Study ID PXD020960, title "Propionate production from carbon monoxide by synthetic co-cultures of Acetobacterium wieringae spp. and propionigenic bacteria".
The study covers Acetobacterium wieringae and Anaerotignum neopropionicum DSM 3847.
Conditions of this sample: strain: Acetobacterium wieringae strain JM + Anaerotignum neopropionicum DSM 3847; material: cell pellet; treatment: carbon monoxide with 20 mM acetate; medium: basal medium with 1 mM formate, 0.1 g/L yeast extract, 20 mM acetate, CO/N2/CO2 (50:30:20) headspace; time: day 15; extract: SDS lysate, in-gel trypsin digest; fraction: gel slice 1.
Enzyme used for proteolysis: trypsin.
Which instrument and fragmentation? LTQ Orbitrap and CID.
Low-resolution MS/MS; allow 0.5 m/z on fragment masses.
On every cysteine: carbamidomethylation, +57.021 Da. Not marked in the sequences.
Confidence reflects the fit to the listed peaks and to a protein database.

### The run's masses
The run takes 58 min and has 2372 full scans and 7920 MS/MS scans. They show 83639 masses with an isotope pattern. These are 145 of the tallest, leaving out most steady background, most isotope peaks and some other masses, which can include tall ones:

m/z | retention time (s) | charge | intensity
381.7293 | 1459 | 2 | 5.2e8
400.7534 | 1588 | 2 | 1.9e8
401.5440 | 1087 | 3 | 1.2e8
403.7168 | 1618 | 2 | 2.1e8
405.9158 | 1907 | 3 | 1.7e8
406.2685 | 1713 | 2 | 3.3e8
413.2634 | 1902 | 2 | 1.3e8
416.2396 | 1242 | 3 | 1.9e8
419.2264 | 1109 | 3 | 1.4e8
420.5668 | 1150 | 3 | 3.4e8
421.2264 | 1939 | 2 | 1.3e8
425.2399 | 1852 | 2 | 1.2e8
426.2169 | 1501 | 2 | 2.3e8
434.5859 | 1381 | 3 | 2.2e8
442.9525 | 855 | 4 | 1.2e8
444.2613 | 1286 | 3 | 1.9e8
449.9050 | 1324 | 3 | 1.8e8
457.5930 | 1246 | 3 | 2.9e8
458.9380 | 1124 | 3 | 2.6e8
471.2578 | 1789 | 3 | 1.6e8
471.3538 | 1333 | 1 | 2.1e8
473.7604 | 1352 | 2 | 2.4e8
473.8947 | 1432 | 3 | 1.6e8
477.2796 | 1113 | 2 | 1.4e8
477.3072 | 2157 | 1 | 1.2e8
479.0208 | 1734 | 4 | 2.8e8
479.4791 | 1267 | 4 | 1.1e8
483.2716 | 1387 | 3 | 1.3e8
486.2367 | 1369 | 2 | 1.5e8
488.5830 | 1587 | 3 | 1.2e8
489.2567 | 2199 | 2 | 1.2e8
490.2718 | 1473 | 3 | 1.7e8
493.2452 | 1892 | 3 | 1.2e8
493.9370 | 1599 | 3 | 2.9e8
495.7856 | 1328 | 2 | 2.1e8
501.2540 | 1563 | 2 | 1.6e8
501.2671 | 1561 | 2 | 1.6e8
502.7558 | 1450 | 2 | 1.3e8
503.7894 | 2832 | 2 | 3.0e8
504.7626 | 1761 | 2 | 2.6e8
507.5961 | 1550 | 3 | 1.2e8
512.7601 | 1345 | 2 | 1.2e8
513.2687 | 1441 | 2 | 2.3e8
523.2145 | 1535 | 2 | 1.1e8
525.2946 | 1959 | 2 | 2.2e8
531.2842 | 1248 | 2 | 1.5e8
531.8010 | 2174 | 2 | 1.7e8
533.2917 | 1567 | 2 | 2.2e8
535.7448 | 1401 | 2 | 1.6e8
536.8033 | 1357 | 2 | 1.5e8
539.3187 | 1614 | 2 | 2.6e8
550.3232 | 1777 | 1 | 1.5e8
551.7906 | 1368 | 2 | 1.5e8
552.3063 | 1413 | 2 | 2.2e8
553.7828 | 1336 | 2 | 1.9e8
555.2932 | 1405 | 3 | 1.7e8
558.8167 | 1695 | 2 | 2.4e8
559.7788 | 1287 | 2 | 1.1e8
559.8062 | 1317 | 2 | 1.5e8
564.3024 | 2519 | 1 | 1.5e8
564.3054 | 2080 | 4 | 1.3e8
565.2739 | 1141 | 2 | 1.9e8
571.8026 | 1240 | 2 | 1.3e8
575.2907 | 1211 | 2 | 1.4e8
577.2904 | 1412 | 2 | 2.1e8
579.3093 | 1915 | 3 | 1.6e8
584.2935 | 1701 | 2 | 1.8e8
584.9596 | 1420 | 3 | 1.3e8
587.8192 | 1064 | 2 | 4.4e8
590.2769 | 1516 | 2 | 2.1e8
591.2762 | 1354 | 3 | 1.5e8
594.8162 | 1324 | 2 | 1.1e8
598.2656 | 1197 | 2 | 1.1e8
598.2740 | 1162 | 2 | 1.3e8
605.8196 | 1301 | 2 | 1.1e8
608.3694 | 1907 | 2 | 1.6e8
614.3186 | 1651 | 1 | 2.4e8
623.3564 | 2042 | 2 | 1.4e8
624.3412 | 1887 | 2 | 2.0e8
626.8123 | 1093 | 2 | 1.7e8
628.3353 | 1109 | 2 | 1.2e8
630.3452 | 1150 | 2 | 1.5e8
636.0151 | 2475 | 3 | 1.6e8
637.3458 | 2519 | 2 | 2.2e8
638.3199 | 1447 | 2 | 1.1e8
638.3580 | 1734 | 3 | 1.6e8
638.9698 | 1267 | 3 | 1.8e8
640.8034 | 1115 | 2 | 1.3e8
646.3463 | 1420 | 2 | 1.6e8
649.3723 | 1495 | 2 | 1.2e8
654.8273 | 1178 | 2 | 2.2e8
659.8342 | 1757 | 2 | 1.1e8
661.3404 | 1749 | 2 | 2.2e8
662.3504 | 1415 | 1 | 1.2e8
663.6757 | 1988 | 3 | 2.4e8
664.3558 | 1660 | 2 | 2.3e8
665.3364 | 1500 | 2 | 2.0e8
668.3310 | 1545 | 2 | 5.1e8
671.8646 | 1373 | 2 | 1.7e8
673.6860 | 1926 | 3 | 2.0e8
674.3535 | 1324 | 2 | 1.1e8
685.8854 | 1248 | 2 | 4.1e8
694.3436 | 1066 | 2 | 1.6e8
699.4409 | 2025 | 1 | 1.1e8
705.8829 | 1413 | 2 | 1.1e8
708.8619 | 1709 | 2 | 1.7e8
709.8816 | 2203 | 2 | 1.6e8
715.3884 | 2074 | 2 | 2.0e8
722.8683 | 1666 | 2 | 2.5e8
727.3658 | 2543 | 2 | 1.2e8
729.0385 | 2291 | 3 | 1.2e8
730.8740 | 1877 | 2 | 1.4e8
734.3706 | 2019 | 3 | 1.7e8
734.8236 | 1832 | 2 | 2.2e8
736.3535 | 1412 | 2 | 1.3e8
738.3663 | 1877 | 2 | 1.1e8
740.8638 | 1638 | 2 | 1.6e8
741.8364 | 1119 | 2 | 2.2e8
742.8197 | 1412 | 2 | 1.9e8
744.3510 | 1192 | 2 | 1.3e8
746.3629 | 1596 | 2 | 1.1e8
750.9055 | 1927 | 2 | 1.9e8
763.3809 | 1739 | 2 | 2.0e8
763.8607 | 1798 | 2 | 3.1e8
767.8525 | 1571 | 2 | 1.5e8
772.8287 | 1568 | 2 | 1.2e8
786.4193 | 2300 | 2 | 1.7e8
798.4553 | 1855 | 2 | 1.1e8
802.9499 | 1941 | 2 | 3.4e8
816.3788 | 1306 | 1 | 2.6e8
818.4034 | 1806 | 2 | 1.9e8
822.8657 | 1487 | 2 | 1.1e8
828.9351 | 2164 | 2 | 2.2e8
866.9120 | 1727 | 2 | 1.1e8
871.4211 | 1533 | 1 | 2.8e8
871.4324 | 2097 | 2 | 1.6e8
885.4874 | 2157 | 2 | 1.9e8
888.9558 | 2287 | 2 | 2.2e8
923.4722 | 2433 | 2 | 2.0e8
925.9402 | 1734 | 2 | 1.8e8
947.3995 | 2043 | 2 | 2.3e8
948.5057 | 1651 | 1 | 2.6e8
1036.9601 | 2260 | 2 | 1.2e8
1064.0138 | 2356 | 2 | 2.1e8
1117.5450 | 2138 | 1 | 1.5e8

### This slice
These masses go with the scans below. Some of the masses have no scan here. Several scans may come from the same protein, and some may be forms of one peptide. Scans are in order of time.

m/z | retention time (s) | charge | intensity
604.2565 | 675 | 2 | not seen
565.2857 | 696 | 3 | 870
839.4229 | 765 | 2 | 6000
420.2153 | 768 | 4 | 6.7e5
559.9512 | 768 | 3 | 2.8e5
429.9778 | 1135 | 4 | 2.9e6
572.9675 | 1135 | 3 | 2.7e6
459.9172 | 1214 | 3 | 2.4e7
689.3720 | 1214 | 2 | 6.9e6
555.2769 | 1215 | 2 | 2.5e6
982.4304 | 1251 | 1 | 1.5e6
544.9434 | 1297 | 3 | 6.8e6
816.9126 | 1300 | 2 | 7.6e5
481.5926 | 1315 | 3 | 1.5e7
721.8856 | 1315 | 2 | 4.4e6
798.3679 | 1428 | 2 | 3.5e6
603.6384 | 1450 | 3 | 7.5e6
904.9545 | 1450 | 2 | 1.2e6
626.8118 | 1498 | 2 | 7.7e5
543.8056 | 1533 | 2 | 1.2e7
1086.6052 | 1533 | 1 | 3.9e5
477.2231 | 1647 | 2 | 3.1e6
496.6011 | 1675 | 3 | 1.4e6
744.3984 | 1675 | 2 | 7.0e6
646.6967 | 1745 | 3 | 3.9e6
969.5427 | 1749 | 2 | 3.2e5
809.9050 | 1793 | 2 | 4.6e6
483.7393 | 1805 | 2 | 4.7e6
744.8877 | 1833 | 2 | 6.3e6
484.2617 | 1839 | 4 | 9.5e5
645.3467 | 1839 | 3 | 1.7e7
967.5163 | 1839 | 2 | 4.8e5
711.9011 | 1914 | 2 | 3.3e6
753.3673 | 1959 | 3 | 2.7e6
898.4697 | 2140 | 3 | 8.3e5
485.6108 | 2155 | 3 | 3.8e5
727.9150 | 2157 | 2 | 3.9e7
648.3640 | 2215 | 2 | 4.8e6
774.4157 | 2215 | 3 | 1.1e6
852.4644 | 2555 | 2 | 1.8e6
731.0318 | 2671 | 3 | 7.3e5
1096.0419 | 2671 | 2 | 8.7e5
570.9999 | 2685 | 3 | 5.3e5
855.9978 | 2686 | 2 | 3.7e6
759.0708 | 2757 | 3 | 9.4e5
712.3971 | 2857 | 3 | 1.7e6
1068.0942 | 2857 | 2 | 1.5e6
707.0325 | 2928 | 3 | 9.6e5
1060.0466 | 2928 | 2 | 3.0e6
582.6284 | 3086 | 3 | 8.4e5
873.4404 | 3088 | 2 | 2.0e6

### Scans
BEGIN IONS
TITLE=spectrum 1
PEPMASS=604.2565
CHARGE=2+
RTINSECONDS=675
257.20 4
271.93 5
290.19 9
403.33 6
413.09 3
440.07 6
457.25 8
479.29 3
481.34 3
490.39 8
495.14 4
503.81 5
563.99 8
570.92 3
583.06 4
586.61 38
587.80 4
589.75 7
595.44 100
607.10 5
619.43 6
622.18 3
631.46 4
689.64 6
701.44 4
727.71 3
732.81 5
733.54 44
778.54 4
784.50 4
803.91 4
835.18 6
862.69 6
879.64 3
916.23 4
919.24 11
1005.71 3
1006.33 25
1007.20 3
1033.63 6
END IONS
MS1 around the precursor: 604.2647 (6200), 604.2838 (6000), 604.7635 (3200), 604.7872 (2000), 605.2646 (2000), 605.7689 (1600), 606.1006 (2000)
Fragment annotation:
290.19,y2
403.33,y3
490.39,y4
619.43,y5
733.54,y7
862.69,y8
919.24,y9
1006.33,y10
503.81,y10^2+
1033.63,b11
457.25,b5-18
701.44,b8-17
595.44,prec-18^2+
1007.20,y10 iso1
Best hit: SNSGEGGESIDR
Est. probability: 90%
Other possibilities: none in contention
Protein: Ferredoxin-dependent glutamate synthase 1 (gltB_2, A0A136WEB2, Anaerotignum neopropionicum)

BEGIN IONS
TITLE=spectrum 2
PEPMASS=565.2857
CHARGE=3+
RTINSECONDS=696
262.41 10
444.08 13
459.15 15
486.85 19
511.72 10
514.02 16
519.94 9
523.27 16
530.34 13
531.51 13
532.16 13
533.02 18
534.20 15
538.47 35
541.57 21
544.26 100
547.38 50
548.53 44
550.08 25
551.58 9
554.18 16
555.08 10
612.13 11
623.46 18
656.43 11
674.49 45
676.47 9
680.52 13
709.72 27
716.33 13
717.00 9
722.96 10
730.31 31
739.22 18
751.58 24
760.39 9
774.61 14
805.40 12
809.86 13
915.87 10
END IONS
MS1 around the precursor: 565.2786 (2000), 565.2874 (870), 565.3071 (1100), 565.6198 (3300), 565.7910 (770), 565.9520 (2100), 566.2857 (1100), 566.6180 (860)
Fragment annotation:
751.58,y7
709.72,b15^2+
774.61,b16^2+
676.47,y6-18
674.49,y14^2+ or b14^2+
Best hit: M[Oxidation]AQGAKPGEGGHLPAEK
Est. probability: 90%
Other possibilities: none in contention
Protein: Ferredoxin-dependent glutamate synthase 1 (gltB_2, A0A136WEB2, Anaerotignum neopropionicum)

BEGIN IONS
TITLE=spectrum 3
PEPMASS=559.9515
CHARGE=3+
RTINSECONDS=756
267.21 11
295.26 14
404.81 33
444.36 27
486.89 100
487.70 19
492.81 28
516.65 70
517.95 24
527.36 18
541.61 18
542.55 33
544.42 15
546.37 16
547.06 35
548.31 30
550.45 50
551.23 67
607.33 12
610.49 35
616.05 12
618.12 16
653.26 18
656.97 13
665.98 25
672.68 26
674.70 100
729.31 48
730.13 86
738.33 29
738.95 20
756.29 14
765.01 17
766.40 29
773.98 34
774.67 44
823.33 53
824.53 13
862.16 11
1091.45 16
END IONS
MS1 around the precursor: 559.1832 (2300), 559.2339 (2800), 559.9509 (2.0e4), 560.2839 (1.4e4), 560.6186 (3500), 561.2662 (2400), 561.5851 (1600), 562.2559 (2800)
Fragment annotation:
444.36,y4
404.81,y8^2+
1091.45,y11
546.37,y11^2+
610.49,y12^2+
674.70,y14^2+
738.33,y15^2+
773.98,y16^2+
516.65,y16^3+
618.12,b13^2+
766.40,b16^2+
765.01,y16-18^2+
492.81,b11^2+ or y15^3+
Best hit: MAQGAKPGEGGHLPAEK
Est. probability: 99%
Other possibilities: none in contention
Protein: Ferredoxin-dependent glutamate synthase 1 (gltB_2, A0A136WEB2, Anaerotignum neopropionicum)

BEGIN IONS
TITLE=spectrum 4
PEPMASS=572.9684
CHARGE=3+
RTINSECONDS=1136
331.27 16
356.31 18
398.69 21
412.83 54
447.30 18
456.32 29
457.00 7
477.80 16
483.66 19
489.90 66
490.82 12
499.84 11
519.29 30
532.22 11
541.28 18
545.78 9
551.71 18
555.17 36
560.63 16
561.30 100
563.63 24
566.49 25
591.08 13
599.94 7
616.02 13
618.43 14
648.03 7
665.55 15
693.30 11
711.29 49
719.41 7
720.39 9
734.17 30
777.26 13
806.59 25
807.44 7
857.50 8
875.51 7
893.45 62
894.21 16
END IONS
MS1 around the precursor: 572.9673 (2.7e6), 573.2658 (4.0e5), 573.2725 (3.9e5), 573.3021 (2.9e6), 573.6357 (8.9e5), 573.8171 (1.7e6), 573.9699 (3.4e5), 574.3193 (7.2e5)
Fragment annotation:
519.29,y5
618.43,y6
719.41,y7
806.59,y8
893.45,y9
616.02,y12^2+
665.55,y13^2+
734.17,y14^2+
489.90,y14^3+
711.29,b6
356.31,b6^2+
412.83,b7^2+
456.32,b8^2+
499.84,b9^2+
599.94,b11^2+
875.51,y9-18
693.30,b6-18
541.28,b10-18^2+
720.39,b14-18^2+
447.30,y9^2+ or b8-18^2+
807.44,y8 iso1
Best hit: YSHVSHISSTVTGTLK
Est. probability: 99%
Other possibilities: none in contention
Protein: Anthranilate synthase component 1 (trpE, A0ABY6HA38, Acetobacterium wieringae)

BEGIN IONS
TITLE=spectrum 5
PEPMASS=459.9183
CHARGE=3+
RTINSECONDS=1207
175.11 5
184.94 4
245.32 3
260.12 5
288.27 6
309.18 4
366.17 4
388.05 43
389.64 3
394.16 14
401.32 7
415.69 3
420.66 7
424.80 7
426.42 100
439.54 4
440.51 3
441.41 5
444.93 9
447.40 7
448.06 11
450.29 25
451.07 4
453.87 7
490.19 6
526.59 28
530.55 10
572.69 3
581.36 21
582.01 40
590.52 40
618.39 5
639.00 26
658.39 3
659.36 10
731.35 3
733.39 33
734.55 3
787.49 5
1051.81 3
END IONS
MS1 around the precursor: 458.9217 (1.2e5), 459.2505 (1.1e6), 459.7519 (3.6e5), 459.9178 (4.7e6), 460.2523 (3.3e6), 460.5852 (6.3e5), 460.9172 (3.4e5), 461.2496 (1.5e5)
Fragment annotation:
175.11,y1
288.27,y2
401.32,y3
659.36,y5
787.49,y6
444.93,y7^2+
526.59,y8^2+
590.52,y9^2+
639.00,y10^2+
426.42,y10^3+
490.19,b4
424.80,b7^2+
581.36,y9-18^2+
388.05,y9-18^3+
309.18,b3-18
415.69,b7-18^2+
394.16,y6^2+ or y9^3+
Best hit: TPQYTKEELIR
Est. probability: 99%
Other possibilities: none in contention
Protein: Ferredoxin-dependent glutamate synthase 1 (gltB_2, A0A136WEB2, Anaerotignum neopropionicum)

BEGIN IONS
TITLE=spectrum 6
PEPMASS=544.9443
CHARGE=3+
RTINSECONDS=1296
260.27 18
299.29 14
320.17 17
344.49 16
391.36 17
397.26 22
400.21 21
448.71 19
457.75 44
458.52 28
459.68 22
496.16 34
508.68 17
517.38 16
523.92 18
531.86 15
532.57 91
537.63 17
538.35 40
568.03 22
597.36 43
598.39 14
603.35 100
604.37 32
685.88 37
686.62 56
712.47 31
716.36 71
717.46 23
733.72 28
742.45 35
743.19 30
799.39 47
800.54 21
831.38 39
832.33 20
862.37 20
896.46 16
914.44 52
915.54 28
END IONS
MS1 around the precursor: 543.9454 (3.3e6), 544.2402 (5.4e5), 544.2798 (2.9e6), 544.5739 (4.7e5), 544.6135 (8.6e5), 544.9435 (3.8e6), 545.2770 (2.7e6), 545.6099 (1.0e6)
Fragment annotation:
260.27,y2
397.26,y3
496.16,y4
597.36,y5
299.29,y5^2+
712.47,y6
799.39,y7
914.44,y8
457.75,y8^2+
320.17,b2
603.35,b5
716.36,b6
831.38,b7
517.38,b9^2+
568.03,b10^2+
685.88,b12^2+
742.45,b13^2+
391.36,y7-18^2+
896.46,y8-18
448.71,y8-18^2+
400.21,y7^2+ or b3-17
508.68,b9-17^2+ or b9-18^2+
598.39,y5 iso1
604.37,b5 iso1
717.46,b6 iso1
800.54,y7 iso1
832.33,b7 iso1
915.54,y8 iso1
Best hit: RYPEGLDSDTVHIK with an M+3 precursor
Est. probability: 90%
Other possibilities: none in contention
Protein: Ferredoxin-dependent glutamate synthase 1 (gltB_2, A0A136WEB2, Anaerotignum neopropionicum)

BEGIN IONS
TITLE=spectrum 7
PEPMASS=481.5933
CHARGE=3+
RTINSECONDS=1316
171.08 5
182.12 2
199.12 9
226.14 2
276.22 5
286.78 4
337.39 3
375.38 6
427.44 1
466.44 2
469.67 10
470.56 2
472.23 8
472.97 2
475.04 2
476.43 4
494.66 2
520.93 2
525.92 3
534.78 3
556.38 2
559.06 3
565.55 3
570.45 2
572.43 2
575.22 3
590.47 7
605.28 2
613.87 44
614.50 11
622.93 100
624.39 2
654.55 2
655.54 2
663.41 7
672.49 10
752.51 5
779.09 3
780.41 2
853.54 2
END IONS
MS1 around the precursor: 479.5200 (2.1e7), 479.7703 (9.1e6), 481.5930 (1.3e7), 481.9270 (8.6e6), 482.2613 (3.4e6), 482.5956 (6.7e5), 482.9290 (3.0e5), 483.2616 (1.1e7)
Fragment annotation:
276.22,y2
375.38,y3
476.43,y4
590.47,y5
565.55,y9^2+
622.93,y10^2+
672.49,y11^2+
199.12,b2
605.28,b5
752.51,b6
853.54,b7
534.78,b9^2+
572.43,y5-18
613.87,y10-18^2+
Best hit: VVDKYFTNTVTR
Est. probability: 99%
Other possibilities: none in contention
Protein: Ferredoxin-dependent glutamate synthase 1 (gltB_2, A0A136WEB2, Anaerotignum neopropionicum)

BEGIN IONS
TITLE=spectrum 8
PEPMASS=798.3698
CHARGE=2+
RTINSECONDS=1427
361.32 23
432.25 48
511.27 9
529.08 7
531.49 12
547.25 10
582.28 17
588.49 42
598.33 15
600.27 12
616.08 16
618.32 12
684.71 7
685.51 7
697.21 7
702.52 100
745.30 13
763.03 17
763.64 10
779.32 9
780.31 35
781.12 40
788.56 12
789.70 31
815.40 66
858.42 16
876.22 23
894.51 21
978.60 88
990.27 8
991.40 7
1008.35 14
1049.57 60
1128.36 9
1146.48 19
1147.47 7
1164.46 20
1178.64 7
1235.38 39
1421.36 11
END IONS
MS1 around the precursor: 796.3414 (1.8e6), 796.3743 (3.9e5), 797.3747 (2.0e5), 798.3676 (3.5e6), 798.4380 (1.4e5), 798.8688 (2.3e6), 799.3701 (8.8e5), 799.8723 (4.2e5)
Fragment annotation:
432.25,y4
531.49,y5
588.49,y6
702.52,y7
815.40,y8
978.60,y9
1049.57,y10
1178.64,y11
547.25,b6
618.32,b7
781.12,b8
894.51,b9
1008.35,b10
1164.46,b12
685.51,y7-17
529.08,b6-18
600.27,b7-18
990.27,b10-18
1146.48,b12-18
361.32,y3 or b4
1235.38,y12 or b13
789.70,prec-18^2+
Best hit: GSTDGEAYINGVAGER
Est. probability: 99%
Other possibilities: none in contention
Protein: Ferredoxin-dependent glutamate synthase 1 (gltB_2, A0A136WEB2, Anaerotignum neopropionicum)

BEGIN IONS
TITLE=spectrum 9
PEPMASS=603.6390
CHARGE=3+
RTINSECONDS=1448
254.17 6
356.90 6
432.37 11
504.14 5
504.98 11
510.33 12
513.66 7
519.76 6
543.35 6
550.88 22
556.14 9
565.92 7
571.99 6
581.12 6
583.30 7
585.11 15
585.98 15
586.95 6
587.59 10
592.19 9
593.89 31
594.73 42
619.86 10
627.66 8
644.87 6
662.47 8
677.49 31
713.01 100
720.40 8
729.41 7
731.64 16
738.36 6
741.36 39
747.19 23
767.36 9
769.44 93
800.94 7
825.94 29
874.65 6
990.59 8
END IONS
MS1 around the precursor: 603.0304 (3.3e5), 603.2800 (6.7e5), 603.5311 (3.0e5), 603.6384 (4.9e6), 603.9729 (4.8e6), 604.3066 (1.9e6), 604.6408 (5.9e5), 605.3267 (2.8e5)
Fragment annotation:
510.33,y4
767.36,y6
504.98,y8^2+
619.86,y10^2+
677.49,y11^2+
713.01,y12^2+
769.44,y13^2+
825.94,y14^2+
731.64,b13^2+
990.59,y8-18
254.17,b3-18
543.35,a6
Best hit: GTIIADDDLKEQYATR
Est. probability: 99%
Other possibilities: none in contention
Protein: Ferredoxin-dependent glutamate synthase 1 (gltB_2, A0A136WEB2, Anaerotignum neopropionicum)

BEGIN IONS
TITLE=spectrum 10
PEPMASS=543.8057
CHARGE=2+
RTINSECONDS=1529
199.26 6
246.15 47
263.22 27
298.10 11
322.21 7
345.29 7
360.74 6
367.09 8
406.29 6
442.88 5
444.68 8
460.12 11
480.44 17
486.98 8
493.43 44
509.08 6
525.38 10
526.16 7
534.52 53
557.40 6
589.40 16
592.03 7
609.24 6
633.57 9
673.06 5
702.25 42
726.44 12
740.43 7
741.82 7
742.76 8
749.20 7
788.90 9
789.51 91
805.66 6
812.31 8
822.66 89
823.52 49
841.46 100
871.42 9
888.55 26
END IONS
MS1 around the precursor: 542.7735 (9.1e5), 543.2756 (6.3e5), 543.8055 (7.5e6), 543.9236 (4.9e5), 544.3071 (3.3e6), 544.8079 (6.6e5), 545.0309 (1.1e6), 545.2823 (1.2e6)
Fragment annotation:
246.15,y2
460.12,y4
589.40,y5
702.25,y6
789.51,y7
888.55,y8
493.43,y9^2+
199.26,b2
298.10,b3
726.44,b7
841.46,b8
871.42,y8-17
367.09,b4-18
480.44,b5-18
609.24,b6-18
534.52,prec-18^2+
Best hit: TPVSIEVDVK
Est. probability: 99%
Other possibilities: none in contention
Protein: Ferredoxin-dependent glutamate synthase 1 (gltB_2, A0A136WEB2, Anaerotignum neopropionicum)

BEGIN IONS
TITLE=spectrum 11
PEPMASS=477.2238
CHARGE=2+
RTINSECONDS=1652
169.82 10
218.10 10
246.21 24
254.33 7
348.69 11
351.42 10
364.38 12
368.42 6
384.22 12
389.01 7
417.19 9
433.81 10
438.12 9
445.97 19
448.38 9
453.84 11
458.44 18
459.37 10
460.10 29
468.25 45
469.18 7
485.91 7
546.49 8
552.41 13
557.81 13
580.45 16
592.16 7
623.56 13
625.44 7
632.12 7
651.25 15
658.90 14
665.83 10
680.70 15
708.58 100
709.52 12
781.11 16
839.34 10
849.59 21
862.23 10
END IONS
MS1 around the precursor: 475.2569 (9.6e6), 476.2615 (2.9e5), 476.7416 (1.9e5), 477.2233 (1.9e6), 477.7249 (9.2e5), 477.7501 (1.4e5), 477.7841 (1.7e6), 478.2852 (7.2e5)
Fragment annotation: no ion series assigned
Best hit: no confident match

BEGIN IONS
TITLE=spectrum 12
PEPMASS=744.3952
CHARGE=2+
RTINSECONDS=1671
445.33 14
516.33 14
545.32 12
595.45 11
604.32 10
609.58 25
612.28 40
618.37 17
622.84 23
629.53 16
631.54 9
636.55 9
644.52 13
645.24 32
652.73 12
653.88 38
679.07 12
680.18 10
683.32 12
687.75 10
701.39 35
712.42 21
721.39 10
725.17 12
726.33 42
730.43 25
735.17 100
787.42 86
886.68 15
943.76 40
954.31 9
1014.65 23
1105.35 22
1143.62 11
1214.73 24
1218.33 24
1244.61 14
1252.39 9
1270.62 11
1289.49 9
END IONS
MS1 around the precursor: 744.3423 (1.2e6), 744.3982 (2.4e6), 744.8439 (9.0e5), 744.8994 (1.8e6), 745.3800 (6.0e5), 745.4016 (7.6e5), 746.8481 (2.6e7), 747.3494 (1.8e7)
Fragment annotation:
445.33,y5
516.33,y6
629.53,y7
730.43,y8
787.42,y9
886.68,y10
943.76,y11
1014.65,y12
1143.62,y13
1214.73,y14
545.32,b5
701.39,b7
1270.62,b14
679.07,y15-18^2+
683.32,b7-18
735.17,prec-18^2+
Best hit: LCAEAGVGTIAAGVAK
Est. probability: 99%
Other possibilities: none in contention
Protein: Ferredoxin-dependent glutamate synthase 1 (gltB_2, A0A136WEB2, Anaerotignum neopropionicum)

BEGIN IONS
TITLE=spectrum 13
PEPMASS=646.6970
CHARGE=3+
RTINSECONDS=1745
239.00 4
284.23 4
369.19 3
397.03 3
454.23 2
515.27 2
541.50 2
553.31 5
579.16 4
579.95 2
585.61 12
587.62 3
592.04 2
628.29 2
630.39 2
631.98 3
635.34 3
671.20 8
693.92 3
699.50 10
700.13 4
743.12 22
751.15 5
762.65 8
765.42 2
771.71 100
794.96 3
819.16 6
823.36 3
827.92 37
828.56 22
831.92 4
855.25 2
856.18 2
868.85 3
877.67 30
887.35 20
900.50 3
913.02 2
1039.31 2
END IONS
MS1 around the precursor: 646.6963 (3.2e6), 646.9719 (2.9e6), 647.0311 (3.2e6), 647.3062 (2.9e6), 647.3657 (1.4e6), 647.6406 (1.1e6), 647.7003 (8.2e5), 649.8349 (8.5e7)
Fragment annotation:
579.16,y11^2+
671.20,y13^2+
699.50,y14^2+
743.12,y15^2+
771.71,y16^2+
827.92,y17^2+
877.67,y18^2+
585.61,y18^3+
913.02,y19^2+
284.23,b3
454.23,b5
631.98,b15-18^2+
Best hit: IAVIGSGPSGLAAADQLNKR
Est. probability: 90%
Other possibilities: none in contention
Protein: Glutamate synthase [NADPH] small chain (gltB_1, A0A136WEF5, Anaerotignum neopropionicum)

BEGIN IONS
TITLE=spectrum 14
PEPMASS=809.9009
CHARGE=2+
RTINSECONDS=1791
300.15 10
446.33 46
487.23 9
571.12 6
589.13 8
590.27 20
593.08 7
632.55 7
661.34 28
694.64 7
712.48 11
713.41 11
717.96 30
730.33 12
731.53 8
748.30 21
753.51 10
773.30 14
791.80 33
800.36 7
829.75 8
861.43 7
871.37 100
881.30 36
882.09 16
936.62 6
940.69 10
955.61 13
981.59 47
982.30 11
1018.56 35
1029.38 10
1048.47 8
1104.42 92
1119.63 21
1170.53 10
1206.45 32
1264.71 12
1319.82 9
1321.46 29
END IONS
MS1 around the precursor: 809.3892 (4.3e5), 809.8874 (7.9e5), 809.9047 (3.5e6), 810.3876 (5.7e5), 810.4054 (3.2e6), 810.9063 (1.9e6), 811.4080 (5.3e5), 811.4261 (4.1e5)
Fragment annotation:
590.27,y5
661.34,y6
871.37,y8
1018.56,y9
1119.63,y10
1206.45,y11
1319.82,y12
300.15,b3
748.30,b7
1029.38,b10
730.33,b7-18
1170.53,b12-17
Best hit: NGQLSTFPIAGTCPR
Est. probability: 99%
Other possibilities: none in contention
Protein: Anthranilate synthase component 1 (trpE, A0ABY6HA38, Acetobacterium wieringae)

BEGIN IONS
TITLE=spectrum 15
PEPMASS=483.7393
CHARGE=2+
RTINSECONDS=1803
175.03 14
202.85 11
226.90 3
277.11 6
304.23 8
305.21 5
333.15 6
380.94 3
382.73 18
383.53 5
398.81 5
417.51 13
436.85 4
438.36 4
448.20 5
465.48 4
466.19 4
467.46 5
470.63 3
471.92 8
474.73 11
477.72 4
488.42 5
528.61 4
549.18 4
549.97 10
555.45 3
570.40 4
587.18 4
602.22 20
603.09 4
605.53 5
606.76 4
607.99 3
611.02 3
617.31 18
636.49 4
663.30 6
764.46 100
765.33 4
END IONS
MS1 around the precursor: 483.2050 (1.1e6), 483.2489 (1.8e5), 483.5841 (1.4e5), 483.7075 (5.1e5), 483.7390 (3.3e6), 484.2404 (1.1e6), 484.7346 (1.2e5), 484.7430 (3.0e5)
Fragment annotation:
304.23,y2
417.51,y3
488.42,y4
617.31,y5
764.46,y6
382.73,y6^2+
202.85,b2
549.97,b5
663.30,b6
175.03,y1 or a2
474.73,prec-18^2+
765.33,y6 iso1
Best hit: AMFEALER
Est. probability: 99%
Other possibilities: none in contention
Protein: Anthranilate synthase component 1 (trpE, A0ABY6HA38, Acetobacterium wieringae)

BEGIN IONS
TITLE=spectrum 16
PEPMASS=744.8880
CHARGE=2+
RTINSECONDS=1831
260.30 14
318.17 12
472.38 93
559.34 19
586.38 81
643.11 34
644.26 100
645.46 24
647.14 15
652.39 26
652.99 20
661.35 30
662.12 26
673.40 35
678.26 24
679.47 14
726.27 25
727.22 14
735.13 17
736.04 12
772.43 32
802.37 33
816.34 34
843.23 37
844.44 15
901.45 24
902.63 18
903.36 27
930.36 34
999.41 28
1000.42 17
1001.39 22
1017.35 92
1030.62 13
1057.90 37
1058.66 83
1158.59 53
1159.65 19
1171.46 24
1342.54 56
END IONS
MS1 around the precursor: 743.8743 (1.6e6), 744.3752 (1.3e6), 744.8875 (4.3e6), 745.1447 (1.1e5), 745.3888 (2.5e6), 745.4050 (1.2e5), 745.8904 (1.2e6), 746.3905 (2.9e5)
Fragment annotation: no ion series assigned
Best hit: no peptide assigned

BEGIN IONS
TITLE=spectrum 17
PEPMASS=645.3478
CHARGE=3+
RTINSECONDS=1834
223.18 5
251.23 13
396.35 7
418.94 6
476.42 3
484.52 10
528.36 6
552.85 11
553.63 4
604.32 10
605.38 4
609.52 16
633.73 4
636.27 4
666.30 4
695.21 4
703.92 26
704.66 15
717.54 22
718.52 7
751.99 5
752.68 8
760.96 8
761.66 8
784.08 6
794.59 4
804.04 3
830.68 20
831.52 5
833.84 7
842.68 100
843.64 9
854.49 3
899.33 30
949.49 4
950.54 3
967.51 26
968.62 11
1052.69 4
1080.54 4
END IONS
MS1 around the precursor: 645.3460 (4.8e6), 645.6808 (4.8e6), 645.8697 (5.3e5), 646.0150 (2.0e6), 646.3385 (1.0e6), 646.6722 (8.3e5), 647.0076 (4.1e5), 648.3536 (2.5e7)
Fragment annotation:
476.42,y4
604.32,y5
717.54,y6
830.68,y7
1080.54,y9
703.92,y12^2+
760.96,y13^2+
842.68,y14^2+
899.33,y15^2+
251.23,b2
528.36,b4
854.49,b7
552.85,b9^2+
609.52,b10^2+
794.59,b13^2+
751.99,y13-18^2+
396.35,b3-18
223.18,a2
484.52,y8^2+ or b8^2+
967.51,y8 or b8
605.38,y5 iso1
718.52,y6 iso1
831.52,y7 iso1
Best hit: HLYNPQTIHLLQEATR
Est. probability: 99%
Other possibilities: none in contention
Protein: Ferredoxin-dependent glutamate synthase 1 (gltB_2, A0A136WEB2, Anaerotignum neopropionicum)

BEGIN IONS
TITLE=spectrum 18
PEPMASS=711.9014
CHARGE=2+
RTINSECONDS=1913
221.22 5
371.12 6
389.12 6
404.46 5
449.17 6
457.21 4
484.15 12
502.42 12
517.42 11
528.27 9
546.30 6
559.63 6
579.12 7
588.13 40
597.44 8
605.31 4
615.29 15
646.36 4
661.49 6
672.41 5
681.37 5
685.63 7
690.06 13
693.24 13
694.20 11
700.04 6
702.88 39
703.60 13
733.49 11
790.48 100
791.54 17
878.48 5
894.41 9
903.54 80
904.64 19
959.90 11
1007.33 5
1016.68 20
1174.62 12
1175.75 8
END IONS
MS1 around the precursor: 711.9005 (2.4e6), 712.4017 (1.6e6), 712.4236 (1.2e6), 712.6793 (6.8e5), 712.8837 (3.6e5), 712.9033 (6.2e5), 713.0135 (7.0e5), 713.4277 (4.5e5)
Fragment annotation:
404.46,y3
517.42,y4
646.36,y5
733.49,y6
790.48,y7
903.54,y8
1016.68,y9
559.63,y10^2+
1174.62,y11
588.13,y11^2+
661.49,y12^2+
389.12,b4-18
502.42,b5-18
615.29,b6-18
672.41,b7-18
221.22,a2
605.31,a6
878.48,a9
702.88,prec-18^2+
791.54,y7 iso1
904.64,y8 iso1
1175.75,y11 iso1
Best hit: TFGTILGSEITKR
Est. probability: 99%
Other possibilities: none in contention
Protein: Ferredoxin-dependent glutamate synthase 1 (gltB_2, A0A136WEB2, Anaerotignum neopropionicum)

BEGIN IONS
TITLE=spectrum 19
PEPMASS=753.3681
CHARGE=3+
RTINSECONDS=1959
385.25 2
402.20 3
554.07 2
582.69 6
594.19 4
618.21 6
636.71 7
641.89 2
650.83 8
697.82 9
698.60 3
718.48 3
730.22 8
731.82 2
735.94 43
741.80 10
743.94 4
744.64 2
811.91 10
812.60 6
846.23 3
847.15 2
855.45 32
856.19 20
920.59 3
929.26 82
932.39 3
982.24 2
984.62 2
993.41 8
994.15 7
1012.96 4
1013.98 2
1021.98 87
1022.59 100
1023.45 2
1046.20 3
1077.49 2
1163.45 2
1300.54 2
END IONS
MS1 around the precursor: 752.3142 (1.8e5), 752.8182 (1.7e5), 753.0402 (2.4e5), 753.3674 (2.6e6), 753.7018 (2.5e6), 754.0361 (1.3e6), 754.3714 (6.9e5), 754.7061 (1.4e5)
Fragment annotation:
554.07,y10^2+
697.82,y13^2+
811.91,y15^2+
855.45,y16^2+
929.26,y17^2+
993.41,y18^2+
1021.98,y19^2+
402.20,b4
984.62,y18-18^2+
1012.96,y19-18^2+
385.25,b4-17
741.80,b14-17^2+ or b14-18^2+
Best hit: SQGEFSDLCAGPHIQNLSGIK
Est. probability: 90%
Other possibilities: none in contention
Protein: Threonine--tRNA ligase (thrZ, A0A1F2PGB1, Acetobacterium wieringae)

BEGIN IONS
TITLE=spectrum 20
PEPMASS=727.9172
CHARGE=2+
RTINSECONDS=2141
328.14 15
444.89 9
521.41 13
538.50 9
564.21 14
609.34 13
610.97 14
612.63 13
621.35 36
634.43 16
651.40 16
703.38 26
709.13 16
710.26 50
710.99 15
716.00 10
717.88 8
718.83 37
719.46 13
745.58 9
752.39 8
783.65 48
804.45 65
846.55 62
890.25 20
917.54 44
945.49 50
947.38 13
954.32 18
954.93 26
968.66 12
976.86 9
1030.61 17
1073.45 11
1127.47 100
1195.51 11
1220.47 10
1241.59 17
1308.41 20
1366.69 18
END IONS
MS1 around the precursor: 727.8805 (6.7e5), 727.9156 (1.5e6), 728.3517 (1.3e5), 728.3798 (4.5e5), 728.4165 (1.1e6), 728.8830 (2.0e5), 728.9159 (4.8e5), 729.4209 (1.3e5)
Fragment annotation:
703.38,y6
804.45,y7
917.54,y8
1030.61,y9
1127.47,y10
1241.59,y11
621.35,y11^2+
328.14,b3
651.40,b6
752.39,b7
1195.51,b11
634.43,b6-17
718.83,prec-18^2+
Best hit: VNNPILTNTDLLK
Est. probability: 99%
Other possibilities: none in contention
Protein: Ferredoxin-dependent glutamate synthase 1 (gltB_2, A0A136WEB2, Anaerotignum neopropionicum)

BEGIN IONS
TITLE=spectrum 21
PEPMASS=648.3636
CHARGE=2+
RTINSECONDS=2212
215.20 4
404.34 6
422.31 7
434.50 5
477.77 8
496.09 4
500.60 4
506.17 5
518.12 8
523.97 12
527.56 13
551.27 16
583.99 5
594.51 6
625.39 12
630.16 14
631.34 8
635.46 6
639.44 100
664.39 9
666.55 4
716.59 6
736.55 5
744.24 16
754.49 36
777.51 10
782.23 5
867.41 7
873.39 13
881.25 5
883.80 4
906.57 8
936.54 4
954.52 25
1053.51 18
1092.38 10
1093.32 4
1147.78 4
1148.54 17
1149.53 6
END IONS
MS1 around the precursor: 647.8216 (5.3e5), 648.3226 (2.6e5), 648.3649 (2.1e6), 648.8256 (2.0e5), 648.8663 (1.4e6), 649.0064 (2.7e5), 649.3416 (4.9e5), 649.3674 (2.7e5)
Fragment annotation:
496.09,y4
625.39,y5
754.49,y6
867.41,y7
434.50,y7^2+
954.52,y8
477.77,y8^2+
1053.51,y9
527.56,y9^2+
583.99,y10^2+
736.55,y6-18
936.54,y8-18
1148.54,y10-18
782.23,b7-18
881.25,b8-18
215.20,a2
639.44,prec-18^2+
Best hit: ELVSLEEVLHK
Est. probability: 99%
Other possibilities: none in contention
Protein: Ferredoxin-dependent glutamate synthase 1 (gltB_2, A0A136WEB2, Anaerotignum neopropionicum)

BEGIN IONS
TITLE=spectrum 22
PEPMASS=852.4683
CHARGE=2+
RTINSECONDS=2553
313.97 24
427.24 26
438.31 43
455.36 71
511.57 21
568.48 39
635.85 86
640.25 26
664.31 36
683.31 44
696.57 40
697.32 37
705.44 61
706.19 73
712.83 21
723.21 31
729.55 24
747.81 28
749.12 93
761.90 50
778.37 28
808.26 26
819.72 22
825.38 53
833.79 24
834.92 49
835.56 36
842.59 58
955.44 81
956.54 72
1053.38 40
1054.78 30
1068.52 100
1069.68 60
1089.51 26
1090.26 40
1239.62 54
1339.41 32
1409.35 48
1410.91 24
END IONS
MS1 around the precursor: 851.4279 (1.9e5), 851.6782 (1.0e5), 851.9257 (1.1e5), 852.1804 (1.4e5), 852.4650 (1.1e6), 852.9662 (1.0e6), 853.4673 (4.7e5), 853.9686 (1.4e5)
Fragment annotation:
749.12,y7
1089.51,y10
729.55,b6
955.44,b8
1068.52,b9
1239.62,b11
705.44,b13^2+
761.90,b14^2+
1069.68,b9 iso1
Best hit: LKEDENIIIGNVALY
Est. probability: 99%
Other possibilities: none in contention
Protein: Ferredoxin-dependent glutamate synthase 1 (gltB_2, A0A136WEB2, Anaerotignum neopropionicum)

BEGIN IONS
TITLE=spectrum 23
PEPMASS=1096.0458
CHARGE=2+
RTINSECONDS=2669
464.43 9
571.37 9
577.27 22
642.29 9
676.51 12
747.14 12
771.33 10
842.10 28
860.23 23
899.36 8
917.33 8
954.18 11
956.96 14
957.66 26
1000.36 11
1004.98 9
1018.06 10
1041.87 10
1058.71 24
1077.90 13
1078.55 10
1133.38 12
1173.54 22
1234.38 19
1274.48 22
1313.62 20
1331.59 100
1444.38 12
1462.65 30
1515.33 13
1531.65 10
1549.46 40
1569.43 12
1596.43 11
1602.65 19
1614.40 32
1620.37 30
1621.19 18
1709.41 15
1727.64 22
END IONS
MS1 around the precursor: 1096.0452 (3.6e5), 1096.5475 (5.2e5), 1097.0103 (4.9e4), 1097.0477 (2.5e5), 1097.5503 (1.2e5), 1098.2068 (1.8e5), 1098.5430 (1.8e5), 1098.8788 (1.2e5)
Fragment annotation:
577.27,y5
747.14,y7
957.66,y9
1058.71,y10
1173.54,y11
1274.48,y12
1331.59,y13
1462.65,y14
1549.46,y15
571.37,b6
642.29,b7
860.23,b9
917.33,b10
1133.38,b12
1234.38,b13
1444.38,b15
1515.33,b16
1614.40,b17
1727.64,b18
1531.65,y15-18
1602.65,y16-18
842.10,b9-18
899.36,b10-18
1000.36,b11-18
1313.62,y13-18 or b14-18
Best hit: AGEEAIASMGTDTPLAVLSETK
Est. probability: 99%
Other possibilities: none in contention
Protein: Ferredoxin-dependent glutamate synthase 1 (gltB_2, A0A136WEB2, Anaerotignum neopropionicum)

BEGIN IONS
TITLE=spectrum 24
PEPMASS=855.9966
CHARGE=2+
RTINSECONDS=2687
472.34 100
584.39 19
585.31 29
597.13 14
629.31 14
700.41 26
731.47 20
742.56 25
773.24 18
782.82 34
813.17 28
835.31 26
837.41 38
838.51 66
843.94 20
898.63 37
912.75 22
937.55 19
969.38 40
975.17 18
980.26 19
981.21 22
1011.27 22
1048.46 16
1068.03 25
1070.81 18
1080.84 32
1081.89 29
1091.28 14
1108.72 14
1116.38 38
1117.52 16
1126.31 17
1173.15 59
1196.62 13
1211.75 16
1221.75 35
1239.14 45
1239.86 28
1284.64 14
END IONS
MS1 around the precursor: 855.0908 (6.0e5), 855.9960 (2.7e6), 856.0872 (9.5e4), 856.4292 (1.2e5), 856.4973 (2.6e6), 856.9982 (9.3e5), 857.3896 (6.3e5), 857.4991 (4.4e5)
Fragment annotation:
472.34,y4
585.31,y5
700.41,y6
912.75,y8
969.38,y9
1284.64,y12
742.56,b7
898.63,b9
1239.86,b12
1108.72,b11-18
1221.75,b12-18
Best hit: LILSSEVGVLDIPVEK
Est. probability: 90%
Other possibilities: none in contention
Protein: Ferredoxin-dependent glutamate synthase 1 (gltB_2, A0A136WEB2, Anaerotignum neopropionicum)

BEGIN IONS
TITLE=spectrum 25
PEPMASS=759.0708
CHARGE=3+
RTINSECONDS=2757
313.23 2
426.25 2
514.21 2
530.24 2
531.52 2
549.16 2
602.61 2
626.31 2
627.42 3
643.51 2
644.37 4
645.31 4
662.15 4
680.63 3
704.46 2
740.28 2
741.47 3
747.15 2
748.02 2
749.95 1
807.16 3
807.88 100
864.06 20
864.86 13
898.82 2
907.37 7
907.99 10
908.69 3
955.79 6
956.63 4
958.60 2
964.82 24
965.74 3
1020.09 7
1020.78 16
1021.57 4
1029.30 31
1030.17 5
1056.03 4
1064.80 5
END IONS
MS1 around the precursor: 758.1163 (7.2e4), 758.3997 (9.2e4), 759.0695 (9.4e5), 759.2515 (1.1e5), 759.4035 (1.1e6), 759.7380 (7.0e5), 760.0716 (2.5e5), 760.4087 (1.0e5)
Fragment annotation:
807.88,y14^2+
864.06,y15^2+
907.99,y16^2+
964.82,y17^2+
1029.30,y18^2+
1064.80,y19^2+
662.15,b6
1020.09,y18-18^2+
644.37,b6-18
741.47,b7-18
Best hit: FAENSIPIEEVESVESIVKR
Est. probability: 90%
Other possibilities: none in contention
Protein: Ferredoxin-dependent glutamate synthase 1 (gltB_2, A0A136WEB2, Anaerotignum neopropionicum)

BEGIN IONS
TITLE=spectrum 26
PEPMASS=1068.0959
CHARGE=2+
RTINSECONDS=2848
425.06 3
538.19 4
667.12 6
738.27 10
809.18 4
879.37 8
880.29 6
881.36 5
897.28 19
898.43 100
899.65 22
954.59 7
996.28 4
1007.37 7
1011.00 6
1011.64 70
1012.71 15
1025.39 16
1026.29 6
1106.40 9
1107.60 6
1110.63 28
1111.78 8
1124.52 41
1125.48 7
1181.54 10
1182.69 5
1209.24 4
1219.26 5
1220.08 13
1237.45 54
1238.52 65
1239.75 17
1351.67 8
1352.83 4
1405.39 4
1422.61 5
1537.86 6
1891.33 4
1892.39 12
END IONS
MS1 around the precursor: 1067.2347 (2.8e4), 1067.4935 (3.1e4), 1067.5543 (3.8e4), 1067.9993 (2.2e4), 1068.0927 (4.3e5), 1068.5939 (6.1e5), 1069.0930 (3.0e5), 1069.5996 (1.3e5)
Fragment annotation:
898.43,y10
1011.64,y11
1110.63,y12
1181.54,y13
1238.52,y14
1351.67,y15
1422.61,y16
1537.86,y17
897.28,b9
954.59,b10
1025.39,b11
1124.52,b12
1237.45,b13
879.37,b9-18
1007.37,b11-18
1106.40,b12-18
1012.71,y11 iso1
1026.29,b11 iso1
1111.78,y12 iso1
1125.48,b12 iso1
1182.69,y13 iso1
1352.83,y15 iso1
Best hit: AGLDQLDALGAVLPAGTLSGAPK
Est. probability: 90%
Other possibilities: none in contention
Protein: Anthranilate synthase component 1 (trpE, A0ABY6HA38, Acetobacterium wieringae)

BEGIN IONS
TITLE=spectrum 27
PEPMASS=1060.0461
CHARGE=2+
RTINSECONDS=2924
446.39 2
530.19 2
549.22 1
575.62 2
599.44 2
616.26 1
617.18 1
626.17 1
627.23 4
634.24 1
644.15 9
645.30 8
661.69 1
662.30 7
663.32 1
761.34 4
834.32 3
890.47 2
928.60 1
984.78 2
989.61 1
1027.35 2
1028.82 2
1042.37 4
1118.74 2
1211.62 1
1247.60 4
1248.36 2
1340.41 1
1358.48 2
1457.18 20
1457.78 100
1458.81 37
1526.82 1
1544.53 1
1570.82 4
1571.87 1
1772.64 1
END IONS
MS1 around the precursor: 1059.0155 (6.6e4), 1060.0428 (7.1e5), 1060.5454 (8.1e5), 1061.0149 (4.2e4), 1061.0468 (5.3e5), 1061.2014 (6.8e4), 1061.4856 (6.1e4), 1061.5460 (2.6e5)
Fragment annotation:
575.62,y5
761.34,y7
890.47,y8
1247.60,y11
1457.78,y13
1570.82,y14
662.30,b6
644.15,b6-18
1211.62,b11-18
663.32,b6 iso1
1458.81,y13 iso1
1571.87,y14 iso1
Best hit: FAENSIPIEEVESVESIVK
Est. probability: 99%
Other possibilities: none in contention
Protein: Ferredoxin-dependent glutamate synthase 1 (gltB_2, A0A136WEB2, Anaerotignum neopropionicum)

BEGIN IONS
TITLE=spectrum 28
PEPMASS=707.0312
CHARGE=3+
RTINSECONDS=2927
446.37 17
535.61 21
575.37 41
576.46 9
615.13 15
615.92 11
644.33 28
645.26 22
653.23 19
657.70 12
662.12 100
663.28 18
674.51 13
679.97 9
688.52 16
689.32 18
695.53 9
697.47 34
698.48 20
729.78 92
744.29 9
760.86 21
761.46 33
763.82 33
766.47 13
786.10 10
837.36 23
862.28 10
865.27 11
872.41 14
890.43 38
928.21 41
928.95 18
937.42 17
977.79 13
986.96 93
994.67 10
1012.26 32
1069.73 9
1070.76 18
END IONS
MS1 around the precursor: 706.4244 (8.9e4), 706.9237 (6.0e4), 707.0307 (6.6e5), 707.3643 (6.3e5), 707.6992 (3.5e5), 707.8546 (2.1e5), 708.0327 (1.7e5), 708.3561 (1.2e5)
The same neutral mass as scan 27, in a different charge state and at about the same time. Recurring here: that scan's b6, y5, y7 and y8.
Fragment annotation:
446.37,y4
575.37,y5
674.51,y6
761.46,y7
890.43,y8
729.78,y13^2+
786.10,y14^2+
662.12,b6
679.97,b12^2+
837.36,b15^2+
937.42,b17^2+
644.33,b6-18
763.82,b14-18^2+
986.96,b18^2+ or y18^2+
576.46,y5 iso1
663.28,b6 iso1
Best hit: FAENSIPIEEVESVESIVK
Est. probability: 99%
Other possibilities: none in contention
Protein: Ferredoxin-dependent glutamate synthase 1 (gltB_2, A0A136WEB2, Anaerotignum neopropionicum)

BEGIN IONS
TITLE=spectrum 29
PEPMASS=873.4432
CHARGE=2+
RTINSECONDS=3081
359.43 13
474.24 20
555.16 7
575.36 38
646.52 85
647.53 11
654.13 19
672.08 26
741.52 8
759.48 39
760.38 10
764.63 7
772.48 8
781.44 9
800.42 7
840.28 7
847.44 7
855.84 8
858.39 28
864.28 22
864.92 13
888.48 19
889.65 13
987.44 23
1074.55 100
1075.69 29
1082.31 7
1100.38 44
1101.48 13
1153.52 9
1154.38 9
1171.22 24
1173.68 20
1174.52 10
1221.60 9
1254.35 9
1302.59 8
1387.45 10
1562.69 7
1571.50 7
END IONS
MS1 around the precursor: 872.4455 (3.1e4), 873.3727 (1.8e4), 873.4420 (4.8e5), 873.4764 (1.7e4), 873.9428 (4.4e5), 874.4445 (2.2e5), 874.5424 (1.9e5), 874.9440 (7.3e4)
Fragment annotation:
359.43,y3
474.24,y4
575.36,y5
646.52,y6
759.48,y7
888.48,y8
1074.55,y9
1173.68,y10
1302.59,y11
781.44,y14^2+
672.08,b7
858.39,b8
987.44,b9
1100.38,b10
1387.45,b13
741.52,y7-18
772.48,y14-18^2+
555.16,b6-18
654.13,b7-18
840.28,b8-18
1082.31,b10-18
1153.52,b11-18
864.28,prec-18^2+
647.53,y6 iso1
760.38,y7 iso1
889.65,y8 iso1
1075.69,y9 iso1
1101.48,b10 iso1
1174.52,y10 iso1
Best hit: AIGSDEVWEIATDALR
Est. probability: 99%
Other possibilities: none in contention
Protein: Threonine--tRNA ligase (thrZ, A0A1F2PGB1, Acetobacterium wieringae)

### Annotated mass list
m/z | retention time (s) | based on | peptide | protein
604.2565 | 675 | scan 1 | SNSGEGGESIDR | Ferredoxin-dependent glutamate synthase 1 (A0A136WEB2)
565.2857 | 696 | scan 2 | M[Oxidation]AQGAKPGEGGHLPAEK | Ferredoxin-dependent glutamate synthase 1 (A0A136WEB2)
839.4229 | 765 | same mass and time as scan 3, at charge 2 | MAQGAKPGEGGHLPAEK | Ferredoxin-dependent glutamate synthase 1 (A0A136WEB2)
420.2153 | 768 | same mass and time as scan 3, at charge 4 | MAQGAKPGEGGHLPAEK | Ferredoxin-dependent glutamate synthase 1 (A0A136WEB2)
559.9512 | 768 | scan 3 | MAQGAKPGEGGHLPAEK | Ferredoxin-dependent glutamate synthase 1 (A0A136WEB2)
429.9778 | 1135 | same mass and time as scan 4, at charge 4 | YSHVSHISSTVTGTLK | trpE
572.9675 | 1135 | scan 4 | YSHVSHISSTVTGTLK | trpE
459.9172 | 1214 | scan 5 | TPQYTKEELIR | Ferredoxin-dependent glutamate synthase 1 (A0A136WEB2)
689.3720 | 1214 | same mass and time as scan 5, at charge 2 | TPQYTKEELIR | Ferredoxin-dependent glutamate synthase 1 (A0A136WEB2)
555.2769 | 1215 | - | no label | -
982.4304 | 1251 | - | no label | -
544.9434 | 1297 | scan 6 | RYPEGLDSDTVHIK with an M+3 precursor | Ferredoxin-dependent glutamate synthase 1 (A0A136WEB2)
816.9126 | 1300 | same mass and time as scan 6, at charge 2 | RYPEGLDSDTVHIK with an M+3 precursor | Ferredoxin-dependent glutamate synthase 1 (A0A136WEB2)
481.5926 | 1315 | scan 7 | VVDKYFTNTVTR | Ferredoxin-dependent glutamate synthase 1 (A0A136WEB2)
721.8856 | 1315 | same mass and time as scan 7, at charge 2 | VVDKYFTNTVTR | Ferredoxin-dependent glutamate synthase 1 (A0A136WEB2)
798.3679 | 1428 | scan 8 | GSTDGEAYINGVAGER | Ferredoxin-dependent glutamate synthase 1 (A0A136WEB2)
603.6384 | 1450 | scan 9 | GTIIADDDLKEQYATR | Ferredoxin-dependent glutamate synthase 1 (A0A136WEB2)
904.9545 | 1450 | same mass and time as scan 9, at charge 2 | GTIIADDDLKEQYATR | Ferredoxin-dependent glutamate synthase 1 (A0A136WEB2)
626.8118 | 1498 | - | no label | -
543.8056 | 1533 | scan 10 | TPVSIEVDVK | Ferredoxin-dependent glutamate synthase 1 (A0A136WEB2)
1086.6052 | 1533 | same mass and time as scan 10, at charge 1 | TPVSIEVDVK | Ferredoxin-dependent glutamate synthase 1 (A0A136WEB2)
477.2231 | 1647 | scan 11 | no label | -
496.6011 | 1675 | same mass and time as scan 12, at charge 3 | LCAEAGVGTIAAGVAK | Ferredoxin-dependent glutamate synthase 1 (A0A136WEB2)
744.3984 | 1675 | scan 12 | LCAEAGVGTIAAGVAK | Ferredoxin-dependent glutamate synthase 1 (A0A136WEB2)
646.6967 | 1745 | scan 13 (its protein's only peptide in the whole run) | IAVIGSGPSGLAAADQLNKR | Glutamate synthase [NADPH] small chain (A0A136WEF5) (rests on one peptide)
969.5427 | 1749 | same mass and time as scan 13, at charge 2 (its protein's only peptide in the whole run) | IAVIGSGPSGLAAADQLNKR | Glutamate synthase [NADPH] small chain (A0A136WEF5) (rests on one peptide)
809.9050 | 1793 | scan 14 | NGQLSTFPIAGTCPR | trpE
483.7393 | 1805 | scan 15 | AMFEALER | trpE
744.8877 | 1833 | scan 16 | no label | -
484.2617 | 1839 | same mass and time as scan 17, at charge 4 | HLYNPQTIHLLQEATR | Ferredoxin-dependent glutamate synthase 1 (A0A136WEB2)
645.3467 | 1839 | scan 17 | HLYNPQTIHLLQEATR | Ferredoxin-dependent glutamate synthase 1 (A0A136WEB2)
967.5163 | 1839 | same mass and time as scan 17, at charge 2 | HLYNPQTIHLLQEATR | Ferredoxin-dependent glutamate synthase 1 (A0A136WEB2)
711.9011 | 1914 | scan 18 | TFGTILGSEITKR | Ferredoxin-dependent glutamate synthase 1 (A0A136WEB2)
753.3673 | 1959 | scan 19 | SQGEFSDLCAGPHIQNLSGIK | thrZ
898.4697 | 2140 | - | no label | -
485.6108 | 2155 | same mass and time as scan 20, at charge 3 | VNNPILTNTDLLK | Ferredoxin-dependent glutamate synthase 1 (A0A136WEB2)
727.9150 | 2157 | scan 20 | VNNPILTNTDLLK | Ferredoxin-dependent glutamate synthase 1 (A0A136WEB2)
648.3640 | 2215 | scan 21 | ELVSLEEVLHK | Ferredoxin-dependent glutamate synthase 1 (A0A136WEB2)
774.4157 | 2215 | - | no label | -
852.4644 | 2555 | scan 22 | LKEDENIIIGNVALY | Ferredoxin-dependent glutamate synthase 1 (A0A136WEB2)
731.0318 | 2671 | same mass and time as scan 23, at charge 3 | AGEEAIASMGTDTPLAVLSETK | Ferredoxin-dependent glutamate synthase 1 (A0A136WEB2)
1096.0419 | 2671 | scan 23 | AGEEAIASMGTDTPLAVLSETK | Ferredoxin-dependent glutamate synthase 1 (A0A136WEB2)
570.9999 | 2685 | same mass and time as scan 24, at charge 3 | LILSSEVGVLDIPVEK | Ferredoxin-dependent glutamate synthase 1 (A0A136WEB2)
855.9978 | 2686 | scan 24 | LILSSEVGVLDIPVEK | Ferredoxin-dependent glutamate synthase 1 (A0A136WEB2)
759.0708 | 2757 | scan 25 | FAENSIPIEEVESVESIVKR | Ferredoxin-dependent glutamate synthase 1 (A0A136WEB2)
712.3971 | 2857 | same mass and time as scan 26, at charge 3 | AGLDQLDALGAVLPAGTLSGAPK | trpE
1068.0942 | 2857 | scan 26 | AGLDQLDALGAVLPAGTLSGAPK | trpE
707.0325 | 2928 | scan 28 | FAENSIPIEEVESVESIVK | Ferredoxin-dependent glutamate synthase 1 (A0A136WEB2)
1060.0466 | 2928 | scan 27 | FAENSIPIEEVESVESIVK | Ferredoxin-dependent glutamate synthase 1 (A0A136WEB2)
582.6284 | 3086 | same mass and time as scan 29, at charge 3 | AIGSDEVWEIATDALR | thrZ
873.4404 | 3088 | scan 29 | AIGSDEVWEIATDALR | thrZ

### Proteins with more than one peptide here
- Scans 1, 2, 3, 5, 6, 7, 8, 9, 10, 12, 17, 18, 20, 21, 22, 23, 24, 25, 27 and 28: 18 peptides of Ferredoxin-dependent glutamate synthase 1 (gltB_2, A0A136WEB2, Anaerotignum neopropionicum). These scans cover residues 383-398, 418-433, 457-467, 489-510, 563-575, 750-761, 808-823, 853-872, 902-913, 952-968, 1020-1035, 1251-1260, 1265-1290, 1338-1368 and 1431-1441 of its 1517 residues.
- Scans 4, 14, 15 and 26: 4 peptides of Anthranilate synthase component 1 (trpE, A0ABY6HA38, Acetobacterium wieringae). These scans cover residues 294-308, 363-401 and 475-482 of its 487 residues.
- Scans 19 and 29: 2 peptides of Threonine--tRNA ligase (thrZ, A0A1F2PGB1, Acetobacterium wieringae). These scans cover residues 173-193 and 425-440 of its 638 residues.